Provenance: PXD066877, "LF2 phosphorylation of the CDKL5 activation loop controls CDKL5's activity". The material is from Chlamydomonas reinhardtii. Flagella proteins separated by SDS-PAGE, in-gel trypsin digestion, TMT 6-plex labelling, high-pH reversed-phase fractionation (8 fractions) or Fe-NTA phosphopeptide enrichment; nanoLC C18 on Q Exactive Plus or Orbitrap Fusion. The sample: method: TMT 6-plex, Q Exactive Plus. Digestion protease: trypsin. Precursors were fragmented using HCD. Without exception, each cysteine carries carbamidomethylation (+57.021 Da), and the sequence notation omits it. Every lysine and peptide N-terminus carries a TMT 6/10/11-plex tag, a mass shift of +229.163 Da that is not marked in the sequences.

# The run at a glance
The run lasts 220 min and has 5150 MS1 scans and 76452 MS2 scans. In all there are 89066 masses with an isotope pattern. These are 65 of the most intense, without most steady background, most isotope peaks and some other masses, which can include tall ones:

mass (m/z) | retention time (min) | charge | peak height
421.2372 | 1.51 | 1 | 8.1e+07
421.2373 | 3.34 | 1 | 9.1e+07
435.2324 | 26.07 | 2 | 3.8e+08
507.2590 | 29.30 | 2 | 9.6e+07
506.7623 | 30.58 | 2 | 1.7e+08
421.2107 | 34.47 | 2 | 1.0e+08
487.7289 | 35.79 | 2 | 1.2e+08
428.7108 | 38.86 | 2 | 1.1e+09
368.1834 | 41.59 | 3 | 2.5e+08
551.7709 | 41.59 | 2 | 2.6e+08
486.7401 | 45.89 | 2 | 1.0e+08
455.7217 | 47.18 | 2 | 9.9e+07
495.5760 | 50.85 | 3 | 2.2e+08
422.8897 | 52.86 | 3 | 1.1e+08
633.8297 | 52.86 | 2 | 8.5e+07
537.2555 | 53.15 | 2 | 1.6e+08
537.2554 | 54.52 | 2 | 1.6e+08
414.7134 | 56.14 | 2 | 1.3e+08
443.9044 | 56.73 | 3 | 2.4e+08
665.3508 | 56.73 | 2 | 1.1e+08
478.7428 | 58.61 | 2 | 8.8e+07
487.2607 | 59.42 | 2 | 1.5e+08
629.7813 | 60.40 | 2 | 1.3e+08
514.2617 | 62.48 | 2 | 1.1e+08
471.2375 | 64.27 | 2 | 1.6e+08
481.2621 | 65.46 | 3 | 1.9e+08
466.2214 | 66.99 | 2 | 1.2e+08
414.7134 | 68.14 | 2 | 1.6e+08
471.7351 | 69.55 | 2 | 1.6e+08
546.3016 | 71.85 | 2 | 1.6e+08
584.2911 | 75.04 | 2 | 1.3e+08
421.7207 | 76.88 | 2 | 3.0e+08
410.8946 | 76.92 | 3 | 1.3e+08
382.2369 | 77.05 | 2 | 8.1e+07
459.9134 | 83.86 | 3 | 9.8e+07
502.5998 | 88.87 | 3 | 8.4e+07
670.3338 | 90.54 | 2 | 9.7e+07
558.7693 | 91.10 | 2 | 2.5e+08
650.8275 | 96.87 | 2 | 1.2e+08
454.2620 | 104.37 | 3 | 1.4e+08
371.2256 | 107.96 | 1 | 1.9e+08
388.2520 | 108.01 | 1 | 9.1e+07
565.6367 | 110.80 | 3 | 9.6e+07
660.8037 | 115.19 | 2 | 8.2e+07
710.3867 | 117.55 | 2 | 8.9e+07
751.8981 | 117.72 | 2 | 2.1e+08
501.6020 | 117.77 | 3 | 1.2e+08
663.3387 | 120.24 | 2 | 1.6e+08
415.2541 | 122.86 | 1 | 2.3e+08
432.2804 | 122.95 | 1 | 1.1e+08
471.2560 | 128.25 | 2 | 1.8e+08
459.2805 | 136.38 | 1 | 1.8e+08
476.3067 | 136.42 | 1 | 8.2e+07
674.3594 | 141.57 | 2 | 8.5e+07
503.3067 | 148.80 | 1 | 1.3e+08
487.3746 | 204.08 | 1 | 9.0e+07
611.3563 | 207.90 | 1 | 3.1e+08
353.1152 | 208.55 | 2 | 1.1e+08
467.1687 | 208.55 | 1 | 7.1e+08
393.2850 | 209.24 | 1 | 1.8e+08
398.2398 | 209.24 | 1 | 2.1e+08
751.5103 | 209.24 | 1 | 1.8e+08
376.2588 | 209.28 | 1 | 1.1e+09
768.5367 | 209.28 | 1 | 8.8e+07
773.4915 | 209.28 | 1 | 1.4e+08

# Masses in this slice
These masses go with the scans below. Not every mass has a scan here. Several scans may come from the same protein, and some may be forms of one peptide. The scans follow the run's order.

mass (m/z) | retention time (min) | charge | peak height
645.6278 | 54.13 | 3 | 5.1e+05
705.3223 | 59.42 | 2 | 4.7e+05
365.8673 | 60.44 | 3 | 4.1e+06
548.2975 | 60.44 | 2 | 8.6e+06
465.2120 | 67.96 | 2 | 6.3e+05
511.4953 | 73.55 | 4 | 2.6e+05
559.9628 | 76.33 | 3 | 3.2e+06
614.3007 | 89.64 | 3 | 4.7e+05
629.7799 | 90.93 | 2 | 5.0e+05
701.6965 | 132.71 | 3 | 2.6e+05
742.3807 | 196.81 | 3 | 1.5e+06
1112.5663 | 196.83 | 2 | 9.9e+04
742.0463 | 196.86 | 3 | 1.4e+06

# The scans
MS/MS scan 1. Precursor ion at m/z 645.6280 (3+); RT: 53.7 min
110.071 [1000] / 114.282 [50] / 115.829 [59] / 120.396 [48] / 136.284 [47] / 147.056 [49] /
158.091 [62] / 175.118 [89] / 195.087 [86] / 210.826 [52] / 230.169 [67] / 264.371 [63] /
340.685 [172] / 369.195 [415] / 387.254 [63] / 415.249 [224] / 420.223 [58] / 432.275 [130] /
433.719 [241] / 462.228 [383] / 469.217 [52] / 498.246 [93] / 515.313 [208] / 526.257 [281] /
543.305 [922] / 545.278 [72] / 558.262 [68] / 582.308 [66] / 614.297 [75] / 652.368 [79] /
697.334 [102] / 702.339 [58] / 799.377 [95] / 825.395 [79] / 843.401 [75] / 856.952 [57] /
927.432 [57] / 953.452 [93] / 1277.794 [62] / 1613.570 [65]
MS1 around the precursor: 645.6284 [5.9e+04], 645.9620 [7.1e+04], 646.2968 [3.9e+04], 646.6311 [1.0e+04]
Best candidate: GGAQHGEGAGATS[+79.9663]GGGAAGR
Assignment confidence: 90%
Alternative assignments: GGAQHGEGAGAT[+79.9663]SGGGAAGR (5%)
Too few site-determining ions to place the modification firmly.
Peak annotations for the first candidate: imm(H) at 110.071 | y1-NH3 at 158.091 | y1 at 175.118 | internal HG at 195.087 | cleaved tag at 230.169 | b5²⁺ at 340.685 | b6²⁺ at 369.195 | a3 at 387.254 | b3 at 415.249 | b7²⁺ at 433.719 | b8²⁺ at 462.228 | a4 at 515.313 | b10²⁺ at 526.257 | b4 at 543.305 | y7 at 545.278 | y8-H3PO4 at 614.297 | y11-H3PO4 at 843.401

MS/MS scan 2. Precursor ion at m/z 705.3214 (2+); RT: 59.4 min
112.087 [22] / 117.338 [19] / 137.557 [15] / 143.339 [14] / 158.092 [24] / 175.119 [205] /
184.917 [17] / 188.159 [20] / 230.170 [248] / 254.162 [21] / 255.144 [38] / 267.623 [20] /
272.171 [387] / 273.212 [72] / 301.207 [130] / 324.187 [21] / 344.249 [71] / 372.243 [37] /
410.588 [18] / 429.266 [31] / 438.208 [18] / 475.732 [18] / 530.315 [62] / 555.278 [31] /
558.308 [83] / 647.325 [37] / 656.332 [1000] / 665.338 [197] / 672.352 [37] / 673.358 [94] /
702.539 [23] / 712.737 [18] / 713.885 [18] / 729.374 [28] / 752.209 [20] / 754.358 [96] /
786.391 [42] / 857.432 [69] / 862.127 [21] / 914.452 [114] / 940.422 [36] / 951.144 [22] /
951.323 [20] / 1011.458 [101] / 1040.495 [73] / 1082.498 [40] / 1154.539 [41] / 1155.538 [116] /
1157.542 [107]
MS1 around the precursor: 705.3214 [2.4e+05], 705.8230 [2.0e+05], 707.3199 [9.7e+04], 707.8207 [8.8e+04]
Best candidate: AAGEGGGGAGGS[+79.9663]PR
Assignment confidence: 99%
Peak annotations: imm(R-NH3) at 112.087 | y1-NH3 at 158.092 | y1 at 175.119 | cleaved tag at 230.170 | y2-H2O at 254.162 | y2-NH3 at 255.144 | y2 at 272.171 | a1 at 273.212 | b1 at 301.207 | a2 at 344.249 | b2 at 372.243 | b3 at 429.266 | a4 at 530.315 | b4 at 558.308 | parent-H3PO4²⁺ at 656.332 | b6 at 672.352 | b7 at 729.374 | y10-H3PO4 at 754.358 | b8 at 786.391 | b9 at 857.432 | b10 at 914.452 | y12-H3PO4 at 940.422 | y13-H3PO4 at 1011.458 | b12-H3PO4 at 1040.495

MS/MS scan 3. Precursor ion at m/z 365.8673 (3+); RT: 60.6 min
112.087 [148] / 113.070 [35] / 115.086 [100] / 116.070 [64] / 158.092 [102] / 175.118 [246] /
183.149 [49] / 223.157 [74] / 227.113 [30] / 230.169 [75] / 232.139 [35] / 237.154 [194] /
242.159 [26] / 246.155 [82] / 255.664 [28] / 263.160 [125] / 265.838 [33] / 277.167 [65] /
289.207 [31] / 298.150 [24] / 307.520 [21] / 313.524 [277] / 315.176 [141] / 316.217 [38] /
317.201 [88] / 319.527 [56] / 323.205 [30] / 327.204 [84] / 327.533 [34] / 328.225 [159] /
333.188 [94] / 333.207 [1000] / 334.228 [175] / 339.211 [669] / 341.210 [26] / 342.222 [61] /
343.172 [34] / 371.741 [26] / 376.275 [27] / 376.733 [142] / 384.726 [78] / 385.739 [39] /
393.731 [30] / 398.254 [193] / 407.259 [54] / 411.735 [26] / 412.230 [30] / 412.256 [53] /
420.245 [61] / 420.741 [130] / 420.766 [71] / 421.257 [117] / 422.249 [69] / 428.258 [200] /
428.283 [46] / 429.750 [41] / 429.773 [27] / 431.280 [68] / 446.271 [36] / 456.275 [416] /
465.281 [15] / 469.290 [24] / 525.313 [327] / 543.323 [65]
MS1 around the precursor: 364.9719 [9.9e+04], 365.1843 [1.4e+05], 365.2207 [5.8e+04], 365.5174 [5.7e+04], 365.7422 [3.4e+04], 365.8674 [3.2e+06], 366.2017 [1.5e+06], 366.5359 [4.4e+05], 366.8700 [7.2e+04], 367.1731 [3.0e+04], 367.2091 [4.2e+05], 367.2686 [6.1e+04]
Best candidate: SRPLS[+79.9663]AR
Assignment confidence: 90%
Peak annotations: imm(R-NH3) at 112.087 | y1-NH3 at 158.092 | y1 at 175.118 | cleaved tag at 230.169 | b2²⁺ at 237.154 | y2 at 246.155 | y5-H3PO4²⁺ at 263.160 | b3-NH3²⁺ at 277.167 | a1 at 289.207 | y3-H3PO4 at 315.176 | b1 at 317.201 | parent-H3PO4³⁺ at 333.207 | y6-H3PO4²⁺ at 341.210 | b4²⁺ at 342.222 | b5-H3PO4²⁺ at 376.733 | b6-H3PO4²⁺ at 412.256 | y4-H3PO4 at 428.258 | b2-NH3 at 456.275 | y5-H3PO4 at 525.313

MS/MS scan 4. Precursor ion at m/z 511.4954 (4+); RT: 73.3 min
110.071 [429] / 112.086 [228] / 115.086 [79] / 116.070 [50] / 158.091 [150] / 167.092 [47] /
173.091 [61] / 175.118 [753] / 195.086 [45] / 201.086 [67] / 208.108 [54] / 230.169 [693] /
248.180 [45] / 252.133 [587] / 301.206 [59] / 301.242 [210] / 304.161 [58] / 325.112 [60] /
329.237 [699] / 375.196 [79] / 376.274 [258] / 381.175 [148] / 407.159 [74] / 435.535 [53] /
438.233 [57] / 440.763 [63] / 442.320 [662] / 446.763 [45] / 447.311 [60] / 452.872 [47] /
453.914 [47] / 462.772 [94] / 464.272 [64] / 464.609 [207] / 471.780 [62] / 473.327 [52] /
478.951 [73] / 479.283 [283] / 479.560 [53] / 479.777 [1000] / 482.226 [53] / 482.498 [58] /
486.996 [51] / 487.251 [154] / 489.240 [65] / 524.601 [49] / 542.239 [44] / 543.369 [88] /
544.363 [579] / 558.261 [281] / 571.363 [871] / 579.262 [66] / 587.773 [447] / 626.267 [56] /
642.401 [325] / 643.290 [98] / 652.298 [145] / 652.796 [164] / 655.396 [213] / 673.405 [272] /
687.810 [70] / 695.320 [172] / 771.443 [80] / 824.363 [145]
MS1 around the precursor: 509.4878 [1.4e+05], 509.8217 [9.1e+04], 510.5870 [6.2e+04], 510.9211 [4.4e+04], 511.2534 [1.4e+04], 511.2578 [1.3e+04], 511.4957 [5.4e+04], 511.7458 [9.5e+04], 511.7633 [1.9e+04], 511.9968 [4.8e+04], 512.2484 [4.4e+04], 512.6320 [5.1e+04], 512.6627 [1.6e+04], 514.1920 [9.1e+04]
Best candidate: VLEAEGHREHS[+79.9663]NAER
Assignment confidence: 99%
Peak annotations: imm(H) at 110.071 | imm(R-NH3) at 112.086 | y1-NH3 at 158.091 | internal GH-CO at 167.092 | internal EA-CO at 173.091 | y1 at 175.118 | internal GH at 195.086 | internal EA at 201.086 | cleaved tag at 230.169 | a1 at 301.242 | y2 at 304.161 | b1 at 329.237 | y3 at 375.196 | b2 at 442.320 | parent-H3PO4⁴⁺ at 486.996 | y4 at 489.240 | a3 at 543.369 | y5-H3PO4 at 558.261 | b3 at 571.363 | y10-H3PO4²⁺ at 587.773 | b4 at 642.401 | y11-H3PO4²⁺ at 652.298 | y11-H3PO4²⁺ isotope at 652.796 | y12-H3PO4²⁺ at 687.810 | y6-H3PO4 at 695.320 | b5 at 771.443 | y7-H3PO4 at 824.363

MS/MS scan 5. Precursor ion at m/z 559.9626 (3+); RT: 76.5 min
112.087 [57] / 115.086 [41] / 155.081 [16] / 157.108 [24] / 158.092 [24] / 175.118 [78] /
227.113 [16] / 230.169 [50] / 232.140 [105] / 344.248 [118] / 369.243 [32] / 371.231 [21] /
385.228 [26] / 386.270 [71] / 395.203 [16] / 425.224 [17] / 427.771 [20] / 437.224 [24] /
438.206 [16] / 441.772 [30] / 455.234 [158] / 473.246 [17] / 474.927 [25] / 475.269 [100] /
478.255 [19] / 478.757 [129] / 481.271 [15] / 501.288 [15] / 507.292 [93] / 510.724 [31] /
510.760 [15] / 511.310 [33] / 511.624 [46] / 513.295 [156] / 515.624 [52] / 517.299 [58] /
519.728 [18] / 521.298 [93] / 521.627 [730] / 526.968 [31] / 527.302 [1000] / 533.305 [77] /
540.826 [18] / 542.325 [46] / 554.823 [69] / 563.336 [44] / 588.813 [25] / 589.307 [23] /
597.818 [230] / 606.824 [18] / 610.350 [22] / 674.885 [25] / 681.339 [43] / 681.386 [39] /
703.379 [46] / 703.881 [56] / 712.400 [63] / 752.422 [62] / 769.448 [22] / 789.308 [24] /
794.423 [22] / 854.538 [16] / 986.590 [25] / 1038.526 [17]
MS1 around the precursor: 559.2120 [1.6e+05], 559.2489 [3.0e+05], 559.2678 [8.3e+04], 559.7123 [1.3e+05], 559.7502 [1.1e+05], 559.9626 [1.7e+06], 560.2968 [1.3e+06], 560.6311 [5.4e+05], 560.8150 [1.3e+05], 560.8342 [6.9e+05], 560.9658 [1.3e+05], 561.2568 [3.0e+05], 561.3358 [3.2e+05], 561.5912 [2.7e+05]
Best candidate: RPGSAALSRPGS[+79.9663]GR
Assignment confidence: 80%
Alternative assignments: RPGSAALS[+79.9663]RPGSGR (10%)
Too few site-determining ions to place the modification firmly.
Peak annotations for the first candidate: imm(R-NH3) at 112.087 | internal PG at 155.081 | y1-H2O at 157.108 | y1-NH3 at 158.092 | y1 at 175.118 | cleaved tag at 230.169 | y2 at 232.140 | b6²⁺ at 385.228 | b1 at 386.270 | b7²⁺ at 441.772 | y5-H3PO4 at 455.234 | parent-H3PO4³⁺ at 527.302 | b9-NH3²⁺ at 554.823 | b9²⁺ at 563.336 | y13-H3PO4²⁺ at 597.818 | b4-NH3 at 610.350 | b12-H3PO4²⁺ at 674.885 | b5-NH3 at 681.386 | b6-NH3 at 752.422 | b6 at 769.448

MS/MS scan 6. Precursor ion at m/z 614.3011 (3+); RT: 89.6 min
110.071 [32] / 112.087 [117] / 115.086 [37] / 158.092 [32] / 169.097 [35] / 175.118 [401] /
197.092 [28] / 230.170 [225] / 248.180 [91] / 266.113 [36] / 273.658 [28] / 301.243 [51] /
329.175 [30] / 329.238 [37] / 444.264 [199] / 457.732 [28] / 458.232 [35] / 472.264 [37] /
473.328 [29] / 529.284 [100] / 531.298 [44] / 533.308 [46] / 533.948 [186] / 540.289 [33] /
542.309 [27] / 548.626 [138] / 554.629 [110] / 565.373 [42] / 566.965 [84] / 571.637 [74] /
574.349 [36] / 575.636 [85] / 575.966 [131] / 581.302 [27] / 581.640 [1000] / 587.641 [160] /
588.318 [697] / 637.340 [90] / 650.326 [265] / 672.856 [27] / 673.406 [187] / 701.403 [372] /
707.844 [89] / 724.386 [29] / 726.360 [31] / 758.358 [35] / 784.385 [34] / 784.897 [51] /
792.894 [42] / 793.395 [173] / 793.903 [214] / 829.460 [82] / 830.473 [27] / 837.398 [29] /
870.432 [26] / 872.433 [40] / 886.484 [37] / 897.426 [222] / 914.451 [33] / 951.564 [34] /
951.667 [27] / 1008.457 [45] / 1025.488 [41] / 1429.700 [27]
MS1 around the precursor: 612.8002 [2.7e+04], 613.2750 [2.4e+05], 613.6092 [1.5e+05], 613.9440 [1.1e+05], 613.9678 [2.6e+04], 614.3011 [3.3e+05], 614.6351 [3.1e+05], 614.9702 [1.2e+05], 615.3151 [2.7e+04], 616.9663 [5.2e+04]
Best candidate: VDSGLQGGGS[+79.9663]QGGTRR
Assignment confidence: 98%
Peak annotations: imm(R-NH3) at 112.087 | y1-NH3 at 158.092 | y1 at 175.118 | cleaved tag at 230.170 | y5²⁺ at 273.658 | a1 at 301.243 | y6-NH3²⁺ at 329.175 | b1 at 329.238 | b2 at 444.264 | y10-H3PO4²⁺ at 457.732 | y4-NH3 at 472.264 | y5-NH3 at 529.284 | b3 at 531.298 | parent-H3PO4³⁺ at 581.640 | b4 at 588.318 | y14-H3PO4²⁺ at 650.326 | a5 at 673.406 | b5 at 701.403 | y15-H3PO4²⁺ at 707.844 | b15-H3PO4²⁺ at 784.897 | b6 at 829.460 | b7 at 886.484 | y10-H3PO4 at 914.451

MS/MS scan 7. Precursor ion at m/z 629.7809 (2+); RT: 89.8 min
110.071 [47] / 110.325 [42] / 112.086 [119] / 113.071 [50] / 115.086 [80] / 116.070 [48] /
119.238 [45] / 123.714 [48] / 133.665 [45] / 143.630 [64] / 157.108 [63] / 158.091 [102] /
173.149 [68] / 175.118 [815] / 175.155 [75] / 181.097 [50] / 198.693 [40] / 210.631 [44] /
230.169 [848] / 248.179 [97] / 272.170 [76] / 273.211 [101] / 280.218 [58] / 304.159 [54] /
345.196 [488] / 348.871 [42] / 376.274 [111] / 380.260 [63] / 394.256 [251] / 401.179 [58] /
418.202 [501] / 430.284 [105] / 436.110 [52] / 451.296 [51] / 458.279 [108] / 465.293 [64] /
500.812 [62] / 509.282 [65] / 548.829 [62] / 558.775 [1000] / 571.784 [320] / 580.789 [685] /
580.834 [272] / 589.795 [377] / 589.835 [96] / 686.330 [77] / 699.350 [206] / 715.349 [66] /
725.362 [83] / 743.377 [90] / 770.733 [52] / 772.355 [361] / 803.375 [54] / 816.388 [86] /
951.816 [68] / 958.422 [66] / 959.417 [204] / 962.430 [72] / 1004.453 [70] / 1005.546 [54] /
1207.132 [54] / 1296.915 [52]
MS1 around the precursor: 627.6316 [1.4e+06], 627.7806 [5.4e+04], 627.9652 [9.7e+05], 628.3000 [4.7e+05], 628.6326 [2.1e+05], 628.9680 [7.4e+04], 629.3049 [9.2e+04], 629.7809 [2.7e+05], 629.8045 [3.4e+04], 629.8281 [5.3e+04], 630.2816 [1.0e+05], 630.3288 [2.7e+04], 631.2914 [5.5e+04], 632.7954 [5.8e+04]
Best candidate: DLTS[+79.9663]DNER
Assignment confidence: 50%
Alternative assignments: DLT[+79.9663]SDNER (45%)
Too few site-determining ions to place the modification firmly.
Peak annotations for the first candidate: imm(R-NH3) at 112.086 | y1-H2O at 157.108 | y1-NH3 at 158.091 | y1 at 175.118 | cleaved tag at 230.169 | y2 at 304.159 | b1 at 345.196 | y3-NH3 at 401.179 | y3 at 418.202 | a2 at 430.284 | b2 at 458.279 | parent-H3PO4²⁺ at 580.789 | b5-H3PO4 at 743.377 | y7-H3PO4 at 816.388

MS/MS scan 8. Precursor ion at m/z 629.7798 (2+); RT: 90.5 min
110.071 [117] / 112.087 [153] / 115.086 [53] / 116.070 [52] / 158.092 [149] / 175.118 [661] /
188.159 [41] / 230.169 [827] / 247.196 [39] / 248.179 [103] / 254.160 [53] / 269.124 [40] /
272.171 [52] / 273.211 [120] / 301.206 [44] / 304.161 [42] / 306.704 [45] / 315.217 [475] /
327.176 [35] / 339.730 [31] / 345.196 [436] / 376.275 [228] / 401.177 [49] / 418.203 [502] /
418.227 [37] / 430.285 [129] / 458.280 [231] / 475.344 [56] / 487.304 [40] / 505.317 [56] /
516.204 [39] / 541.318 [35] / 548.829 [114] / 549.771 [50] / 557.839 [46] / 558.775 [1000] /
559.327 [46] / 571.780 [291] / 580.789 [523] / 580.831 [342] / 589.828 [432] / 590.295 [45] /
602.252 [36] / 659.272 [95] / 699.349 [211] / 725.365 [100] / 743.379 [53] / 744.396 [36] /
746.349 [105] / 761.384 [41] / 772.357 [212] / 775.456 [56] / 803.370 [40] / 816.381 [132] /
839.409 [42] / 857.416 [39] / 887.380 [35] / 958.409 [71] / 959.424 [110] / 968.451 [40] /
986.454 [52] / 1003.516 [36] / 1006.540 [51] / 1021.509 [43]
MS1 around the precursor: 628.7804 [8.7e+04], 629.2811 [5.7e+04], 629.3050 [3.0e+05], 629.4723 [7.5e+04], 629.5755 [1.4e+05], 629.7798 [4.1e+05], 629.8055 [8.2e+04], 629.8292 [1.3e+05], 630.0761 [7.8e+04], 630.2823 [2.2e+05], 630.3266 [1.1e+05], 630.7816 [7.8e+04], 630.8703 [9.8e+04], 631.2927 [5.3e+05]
Best candidate: DLTS[+79.9663]DNER
Assignment confidence: 95%
Peak annotations: imm(R-NH3) at 112.087 | y1-NH3 at 158.092 | y1 at 175.118 | cleaved tag at 230.169 | y2 at 304.161 | b1 at 345.196 | y3-NH3 at 401.177 | y3 at 418.203 | a2 at 430.285 | b2 at 458.280 | y4-NH3 at 516.204 | b3-H2O at 541.318 | b3 at 559.327 | parent-H3PO4²⁺ at 580.789 | y5-H3PO4 at 602.252 | b5-H3PO4 at 743.379 | y7-H3PO4 at 816.381 | b6-H3PO4 at 857.416 | b7-H3PO4 at 986.454

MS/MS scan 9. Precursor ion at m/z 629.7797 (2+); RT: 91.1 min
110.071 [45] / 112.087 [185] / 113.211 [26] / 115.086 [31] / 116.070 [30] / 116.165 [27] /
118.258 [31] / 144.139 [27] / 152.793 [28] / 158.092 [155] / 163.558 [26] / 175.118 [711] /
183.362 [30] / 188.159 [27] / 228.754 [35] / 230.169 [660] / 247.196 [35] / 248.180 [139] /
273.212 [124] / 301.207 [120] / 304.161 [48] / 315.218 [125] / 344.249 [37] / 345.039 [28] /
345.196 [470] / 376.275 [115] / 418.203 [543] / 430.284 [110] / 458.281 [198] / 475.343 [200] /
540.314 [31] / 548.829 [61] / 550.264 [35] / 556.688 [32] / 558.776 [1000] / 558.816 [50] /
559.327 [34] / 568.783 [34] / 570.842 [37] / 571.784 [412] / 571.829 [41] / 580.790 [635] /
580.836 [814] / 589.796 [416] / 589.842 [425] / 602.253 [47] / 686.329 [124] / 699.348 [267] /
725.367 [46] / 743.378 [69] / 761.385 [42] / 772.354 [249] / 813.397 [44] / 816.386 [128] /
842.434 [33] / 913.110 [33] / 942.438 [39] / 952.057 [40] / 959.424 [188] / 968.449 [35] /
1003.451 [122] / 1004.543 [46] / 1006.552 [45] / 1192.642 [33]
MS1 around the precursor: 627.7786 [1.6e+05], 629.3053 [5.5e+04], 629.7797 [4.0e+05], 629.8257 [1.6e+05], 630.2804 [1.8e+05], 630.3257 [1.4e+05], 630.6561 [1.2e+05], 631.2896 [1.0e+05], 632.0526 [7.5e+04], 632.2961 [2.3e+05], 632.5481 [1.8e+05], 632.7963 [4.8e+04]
Same precursor as scan 8. Shared peaks include scan 8's b1, b2, b3, y1, y2 and y3.
Best candidate: DLTS[+79.9663]DNER
Assignment confidence: 98%
Peak annotations: imm(R-NH3) at 112.087 | y1-NH3 at 158.092 | y1 at 175.118 | cleaved tag at 230.169 | y2 at 304.161 | b1 at 345.196 | y3 at 418.203 | a2 at 430.284 | b2 at 458.281 | b3 at 559.327 | parent-H3PO4²⁺ at 580.790 | y5-H3PO4 at 602.253 | b5-H3PO4 at 743.378 | y7-H3PO4 at 816.386

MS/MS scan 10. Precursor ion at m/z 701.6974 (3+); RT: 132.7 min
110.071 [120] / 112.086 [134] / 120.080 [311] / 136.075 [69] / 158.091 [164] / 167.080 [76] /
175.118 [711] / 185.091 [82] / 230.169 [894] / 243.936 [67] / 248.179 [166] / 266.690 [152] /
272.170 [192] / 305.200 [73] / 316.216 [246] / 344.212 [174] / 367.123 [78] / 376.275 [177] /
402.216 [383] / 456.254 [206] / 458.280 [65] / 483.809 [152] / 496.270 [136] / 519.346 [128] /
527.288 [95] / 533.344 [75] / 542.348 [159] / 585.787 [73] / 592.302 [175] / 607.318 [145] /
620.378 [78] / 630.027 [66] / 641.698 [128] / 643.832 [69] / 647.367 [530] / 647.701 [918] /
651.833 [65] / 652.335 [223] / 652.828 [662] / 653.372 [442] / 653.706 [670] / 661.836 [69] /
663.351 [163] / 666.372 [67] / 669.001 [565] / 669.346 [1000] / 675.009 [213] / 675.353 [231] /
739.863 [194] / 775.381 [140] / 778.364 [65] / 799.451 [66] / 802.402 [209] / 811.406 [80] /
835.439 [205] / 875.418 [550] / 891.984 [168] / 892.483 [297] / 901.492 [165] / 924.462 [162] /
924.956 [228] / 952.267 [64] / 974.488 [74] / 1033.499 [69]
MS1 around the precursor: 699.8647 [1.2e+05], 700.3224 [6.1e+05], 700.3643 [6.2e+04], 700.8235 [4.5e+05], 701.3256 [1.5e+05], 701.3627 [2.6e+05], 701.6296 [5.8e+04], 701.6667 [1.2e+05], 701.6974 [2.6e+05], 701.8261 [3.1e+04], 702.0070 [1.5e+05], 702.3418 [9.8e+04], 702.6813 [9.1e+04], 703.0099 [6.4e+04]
Best candidate: NM[+15.9949]S[+79.9663]IKVPGEASTTGR picked at isotope +1
Assignment confidence: 99%
Peak annotations: imm(R-NH3) at 112.086 | y1-NH3 at 158.091 | y1 at 175.118 | cleaved tag at 230.169 | a1 at 316.216 | b1 at 344.212 | y6 at 592.302 | y11²⁺ at 666.372 | y8 at 778.364 | y9 at 875.418 | y10 at 974.488

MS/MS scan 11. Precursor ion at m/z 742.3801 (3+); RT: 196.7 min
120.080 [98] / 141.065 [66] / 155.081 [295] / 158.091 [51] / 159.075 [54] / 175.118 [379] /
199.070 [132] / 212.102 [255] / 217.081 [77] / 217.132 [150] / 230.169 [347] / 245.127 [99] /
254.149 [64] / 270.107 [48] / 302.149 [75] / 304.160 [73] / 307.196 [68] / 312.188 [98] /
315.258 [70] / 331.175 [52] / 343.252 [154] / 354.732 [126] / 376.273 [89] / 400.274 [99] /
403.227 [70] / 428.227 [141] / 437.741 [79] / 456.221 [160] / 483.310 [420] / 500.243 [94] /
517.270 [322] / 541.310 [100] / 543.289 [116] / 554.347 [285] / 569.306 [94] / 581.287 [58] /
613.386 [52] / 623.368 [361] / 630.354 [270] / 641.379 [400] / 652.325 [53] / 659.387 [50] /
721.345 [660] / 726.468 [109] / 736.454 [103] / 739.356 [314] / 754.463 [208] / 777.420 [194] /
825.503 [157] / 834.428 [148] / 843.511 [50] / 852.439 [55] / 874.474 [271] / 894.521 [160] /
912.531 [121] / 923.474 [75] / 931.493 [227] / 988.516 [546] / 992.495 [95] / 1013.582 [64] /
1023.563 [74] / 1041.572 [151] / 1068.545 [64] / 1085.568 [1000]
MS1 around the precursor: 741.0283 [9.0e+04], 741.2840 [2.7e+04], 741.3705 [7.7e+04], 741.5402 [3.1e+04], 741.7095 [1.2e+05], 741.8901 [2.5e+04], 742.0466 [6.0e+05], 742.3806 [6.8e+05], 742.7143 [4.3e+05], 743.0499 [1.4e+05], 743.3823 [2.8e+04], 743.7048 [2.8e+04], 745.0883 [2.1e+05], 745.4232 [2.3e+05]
Best candidate: LGT[+79.9663]ASLASEPGGPFINVER picked at isotope +1
Assignment confidence: 99%
Peak annotations: imm(F) at 120.080 | internal AS-H2O at 141.065 | internal PG at 155.081 | y1-NH3 at 158.091 | internal AS at 159.075 | y1 at 175.118 | internal SE-H2O at 199.070 | internal PGG at 212.102 | internal SE at 217.081 | internal PF-CO at 217.132 | cleaved tag at 230.169 | internal PF at 245.127 | internal GPF at 302.149 | y2 at 304.160 | a1 at 315.258 | b1 at 343.252 | b2 at 400.274 | y3 at 403.227 | y7²⁺ at 437.741 | internal PGGPF at 456.221 | b3-H3PO4 at 483.310 | y4-NH3 at 500.243 | y4 at 517.270 | y10²⁺ at 543.289 | b4-H3PO4 at 554.347 | internal PGGPFI at 569.306 | b3 at 581.287 | y5 at 630.354 | b5-H3PO4 at 641.379 | b4 at 652.325 | b5-H2O at 721.345 | b5 at 739.356 | b6-H3PO4 at 754.463 | y6 at 777.420 | b7-H3PO4 at 825.503 | b6-H2O at 834.428 | b6 at 852.439 | y7 at 874.474 | b8-H3PO4 at 912.531 | b7 at 923.474 | y8 at 931.493 | y9 at 988.516 | b8-H2O at 992.495 | b9-H3PO4 at 1041.572 | y10-NH3 at 1068.545 | y10 at 1085.568

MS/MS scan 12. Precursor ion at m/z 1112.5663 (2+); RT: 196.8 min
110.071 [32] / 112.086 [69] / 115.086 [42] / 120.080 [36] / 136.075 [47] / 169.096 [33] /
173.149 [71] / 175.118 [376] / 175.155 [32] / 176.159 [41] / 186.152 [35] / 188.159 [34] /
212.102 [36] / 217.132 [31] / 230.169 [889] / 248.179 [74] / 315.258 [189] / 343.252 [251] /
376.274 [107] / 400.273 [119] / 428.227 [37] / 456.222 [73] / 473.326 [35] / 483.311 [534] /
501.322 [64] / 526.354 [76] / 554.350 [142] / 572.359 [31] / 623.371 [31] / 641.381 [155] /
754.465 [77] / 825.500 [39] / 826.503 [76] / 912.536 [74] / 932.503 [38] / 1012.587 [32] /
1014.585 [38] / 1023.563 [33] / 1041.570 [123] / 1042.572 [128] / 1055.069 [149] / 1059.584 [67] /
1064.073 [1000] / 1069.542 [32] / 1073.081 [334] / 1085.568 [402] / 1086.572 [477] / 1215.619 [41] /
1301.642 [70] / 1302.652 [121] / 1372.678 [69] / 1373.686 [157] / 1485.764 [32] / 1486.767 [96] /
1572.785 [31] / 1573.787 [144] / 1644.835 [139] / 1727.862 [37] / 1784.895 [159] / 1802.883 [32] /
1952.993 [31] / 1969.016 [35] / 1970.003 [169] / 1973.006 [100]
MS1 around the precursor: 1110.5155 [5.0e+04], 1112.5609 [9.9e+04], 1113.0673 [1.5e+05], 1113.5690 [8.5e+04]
Best candidate: LGTAS[+79.9663]LASEPGGPFINVER
Assignment confidence: 80%
Alternative assignments: LGT[+79.9663]ASLASEPGGPFINVER (20%)
Too few site-determining ions to place the modification firmly.
Peak annotations for the first candidate: imm(R-NH3) at 112.086 | imm(F) at 120.080 | y1 at 175.118 | internal PGG at 212.102 | cleaved tag at 230.169 | a1 at 315.258 | b1 at 343.252 | b2 at 400.273 | internal PGGPF at 456.222 | a3 at 473.326 | b3-H2O at 483.311 | b3 at 501.322 | b4-H2O at 554.350 | b4 at 572.359 | b5-H3PO4 at 641.381 | b6-H3PO4 at 754.465 | b7-H3PO4 at 825.500 | b8-H3PO4 at 912.536 | b9-H3PO4 at 1041.570 | b9-H3PO4 isotope at 1042.572 | y10 at 1085.568 | y10 isotope at 1086.572 | y12 at 1301.642 | y13 at 1372.678 | y14 at 1485.764

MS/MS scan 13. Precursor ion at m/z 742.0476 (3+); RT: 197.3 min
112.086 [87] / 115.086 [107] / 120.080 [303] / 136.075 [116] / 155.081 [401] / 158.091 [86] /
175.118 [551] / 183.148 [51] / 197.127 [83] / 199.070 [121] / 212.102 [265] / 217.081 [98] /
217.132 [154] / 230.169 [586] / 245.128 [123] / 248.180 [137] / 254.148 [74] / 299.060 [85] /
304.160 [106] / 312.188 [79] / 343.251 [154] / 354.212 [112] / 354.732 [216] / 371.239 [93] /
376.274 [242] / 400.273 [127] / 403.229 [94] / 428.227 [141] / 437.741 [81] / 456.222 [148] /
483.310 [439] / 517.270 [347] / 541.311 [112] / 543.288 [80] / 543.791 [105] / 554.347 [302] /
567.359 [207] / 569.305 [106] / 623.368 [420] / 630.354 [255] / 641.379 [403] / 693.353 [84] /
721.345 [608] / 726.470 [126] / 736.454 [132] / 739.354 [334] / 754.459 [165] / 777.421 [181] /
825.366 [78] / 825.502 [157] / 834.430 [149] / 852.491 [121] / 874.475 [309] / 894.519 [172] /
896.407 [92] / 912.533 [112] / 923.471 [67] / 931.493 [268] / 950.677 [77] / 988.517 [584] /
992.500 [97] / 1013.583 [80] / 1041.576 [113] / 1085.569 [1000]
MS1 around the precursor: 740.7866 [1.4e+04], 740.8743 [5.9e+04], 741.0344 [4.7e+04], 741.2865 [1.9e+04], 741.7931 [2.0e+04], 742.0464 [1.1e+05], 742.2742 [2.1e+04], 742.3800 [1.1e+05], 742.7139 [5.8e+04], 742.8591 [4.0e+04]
Best candidate: LGT[+79.9663]ASLASEPGGPFINVER
Assignment confidence: 99%
Peak annotations: imm(R-NH3) at 112.086 | imm(F) at 120.080 | internal PG at 155.081 | y1-NH3 at 158.091 | y1 at 175.118 | internal SE-H2O at 199.070 | internal PGG at 212.102 | internal SE at 217.081 | internal PF-CO at 217.132 | cleaved tag at 230.169 | internal PF at 245.128 | y2 at 304.160 | b1 at 343.251 | b2 at 400.273 | y3 at 403.229 | y7²⁺ at 437.741 | internal PGGPF at 456.222 | b3-H3PO4 at 483.310 | y4 at 517.270 | y10²⁺ at 543.288 | y10²⁺ isotope at 543.791 | b4-H3PO4 at 554.347 | internal PGGPFI at 569.305 | y5 at 630.354 | b5-H3PO4 at 641.379 | b5-H2O at 721.345 | b5 at 739.354 | b6-H3PO4 at 754.459 | y6 at 777.421 | b7-H3PO4 at 825.502 | b6-H2O at 834.430 | y7 at 874.475 | b8-H3PO4 at 912.533 | b7 at 923.471 | y8 at 931.493 | y9 at 988.517 | b8-H2O at 992.500 | b9-H3PO4 at 1041.576 | y10 at 1085.569

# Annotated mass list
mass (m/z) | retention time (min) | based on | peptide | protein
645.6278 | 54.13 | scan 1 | GGAQHGEGAGATS[+79.9663]GGGAAGR (site uncertain) | Uncharacterized protein (A0A2K3DNE6)
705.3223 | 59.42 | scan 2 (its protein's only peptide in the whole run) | AAGEGGGGAGGS[+79.9663]PR | Uncharacterized protein (A0A2K3D272) (rests on one peptide)
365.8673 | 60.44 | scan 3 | SRPLS[+79.9663]AR | Uncharacterized protein (A0A2K3DNE6)
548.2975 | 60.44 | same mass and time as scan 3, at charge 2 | SRPLS[+79.9663]AR | Uncharacterized protein (A0A2K3DNE6)
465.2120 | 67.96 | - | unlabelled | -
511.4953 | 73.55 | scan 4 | VLEAEGHREHS[+79.9663]NAER | Uncharacterized protein (A0A2K3DNE6)
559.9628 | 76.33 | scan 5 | RPGSAALSRPGS[+79.9663]GR (site uncertain) | Uncharacterized protein (A0A2K3DNE6)
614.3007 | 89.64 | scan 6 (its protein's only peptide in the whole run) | VDSGLQGGGS[+79.9663]QGGTRR | GYF domain-containing protein (A0A2K3DUJ0) (rests on one peptide)
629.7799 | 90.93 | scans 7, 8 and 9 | DLTS[+79.9663]DNER | Uncharacterized protein (A0A2K3DNE6)
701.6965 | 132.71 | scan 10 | NM[+15.9949]S[+79.9663]IKVPGEASTTGR picked at isotope +1 | Uncharacterized protein (A0A2K3DNE6)
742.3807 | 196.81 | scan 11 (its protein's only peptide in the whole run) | LGT[+79.9663]ASLASEPGGPFINVER picked at isotope +1 | Uncharacterized protein (A0A2K3CTW3) (rests on one peptide)
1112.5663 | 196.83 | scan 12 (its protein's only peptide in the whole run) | LGTAS[+79.9663]LASEPGGPFINVER (site uncertain) | Uncharacterized protein (A0A2K3CTW3) (rests on one peptide)
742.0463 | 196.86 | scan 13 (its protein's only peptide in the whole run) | LGT[+79.9663]ASLASEPGGPFINVER | Uncharacterized protein (A0A2K3CTW3) (rests on one peptide)

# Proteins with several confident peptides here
- Scans 1, 3, 4, 5, 7, 8, 9 and 10: 6 peptides of Uncharacterized protein (CHLRE_06g272350v5, A0A2K3DNE6). These scans cover residues 48-62, 194-201, 510-524, 529-535, 560-573 and 746-765 of its 765 residues.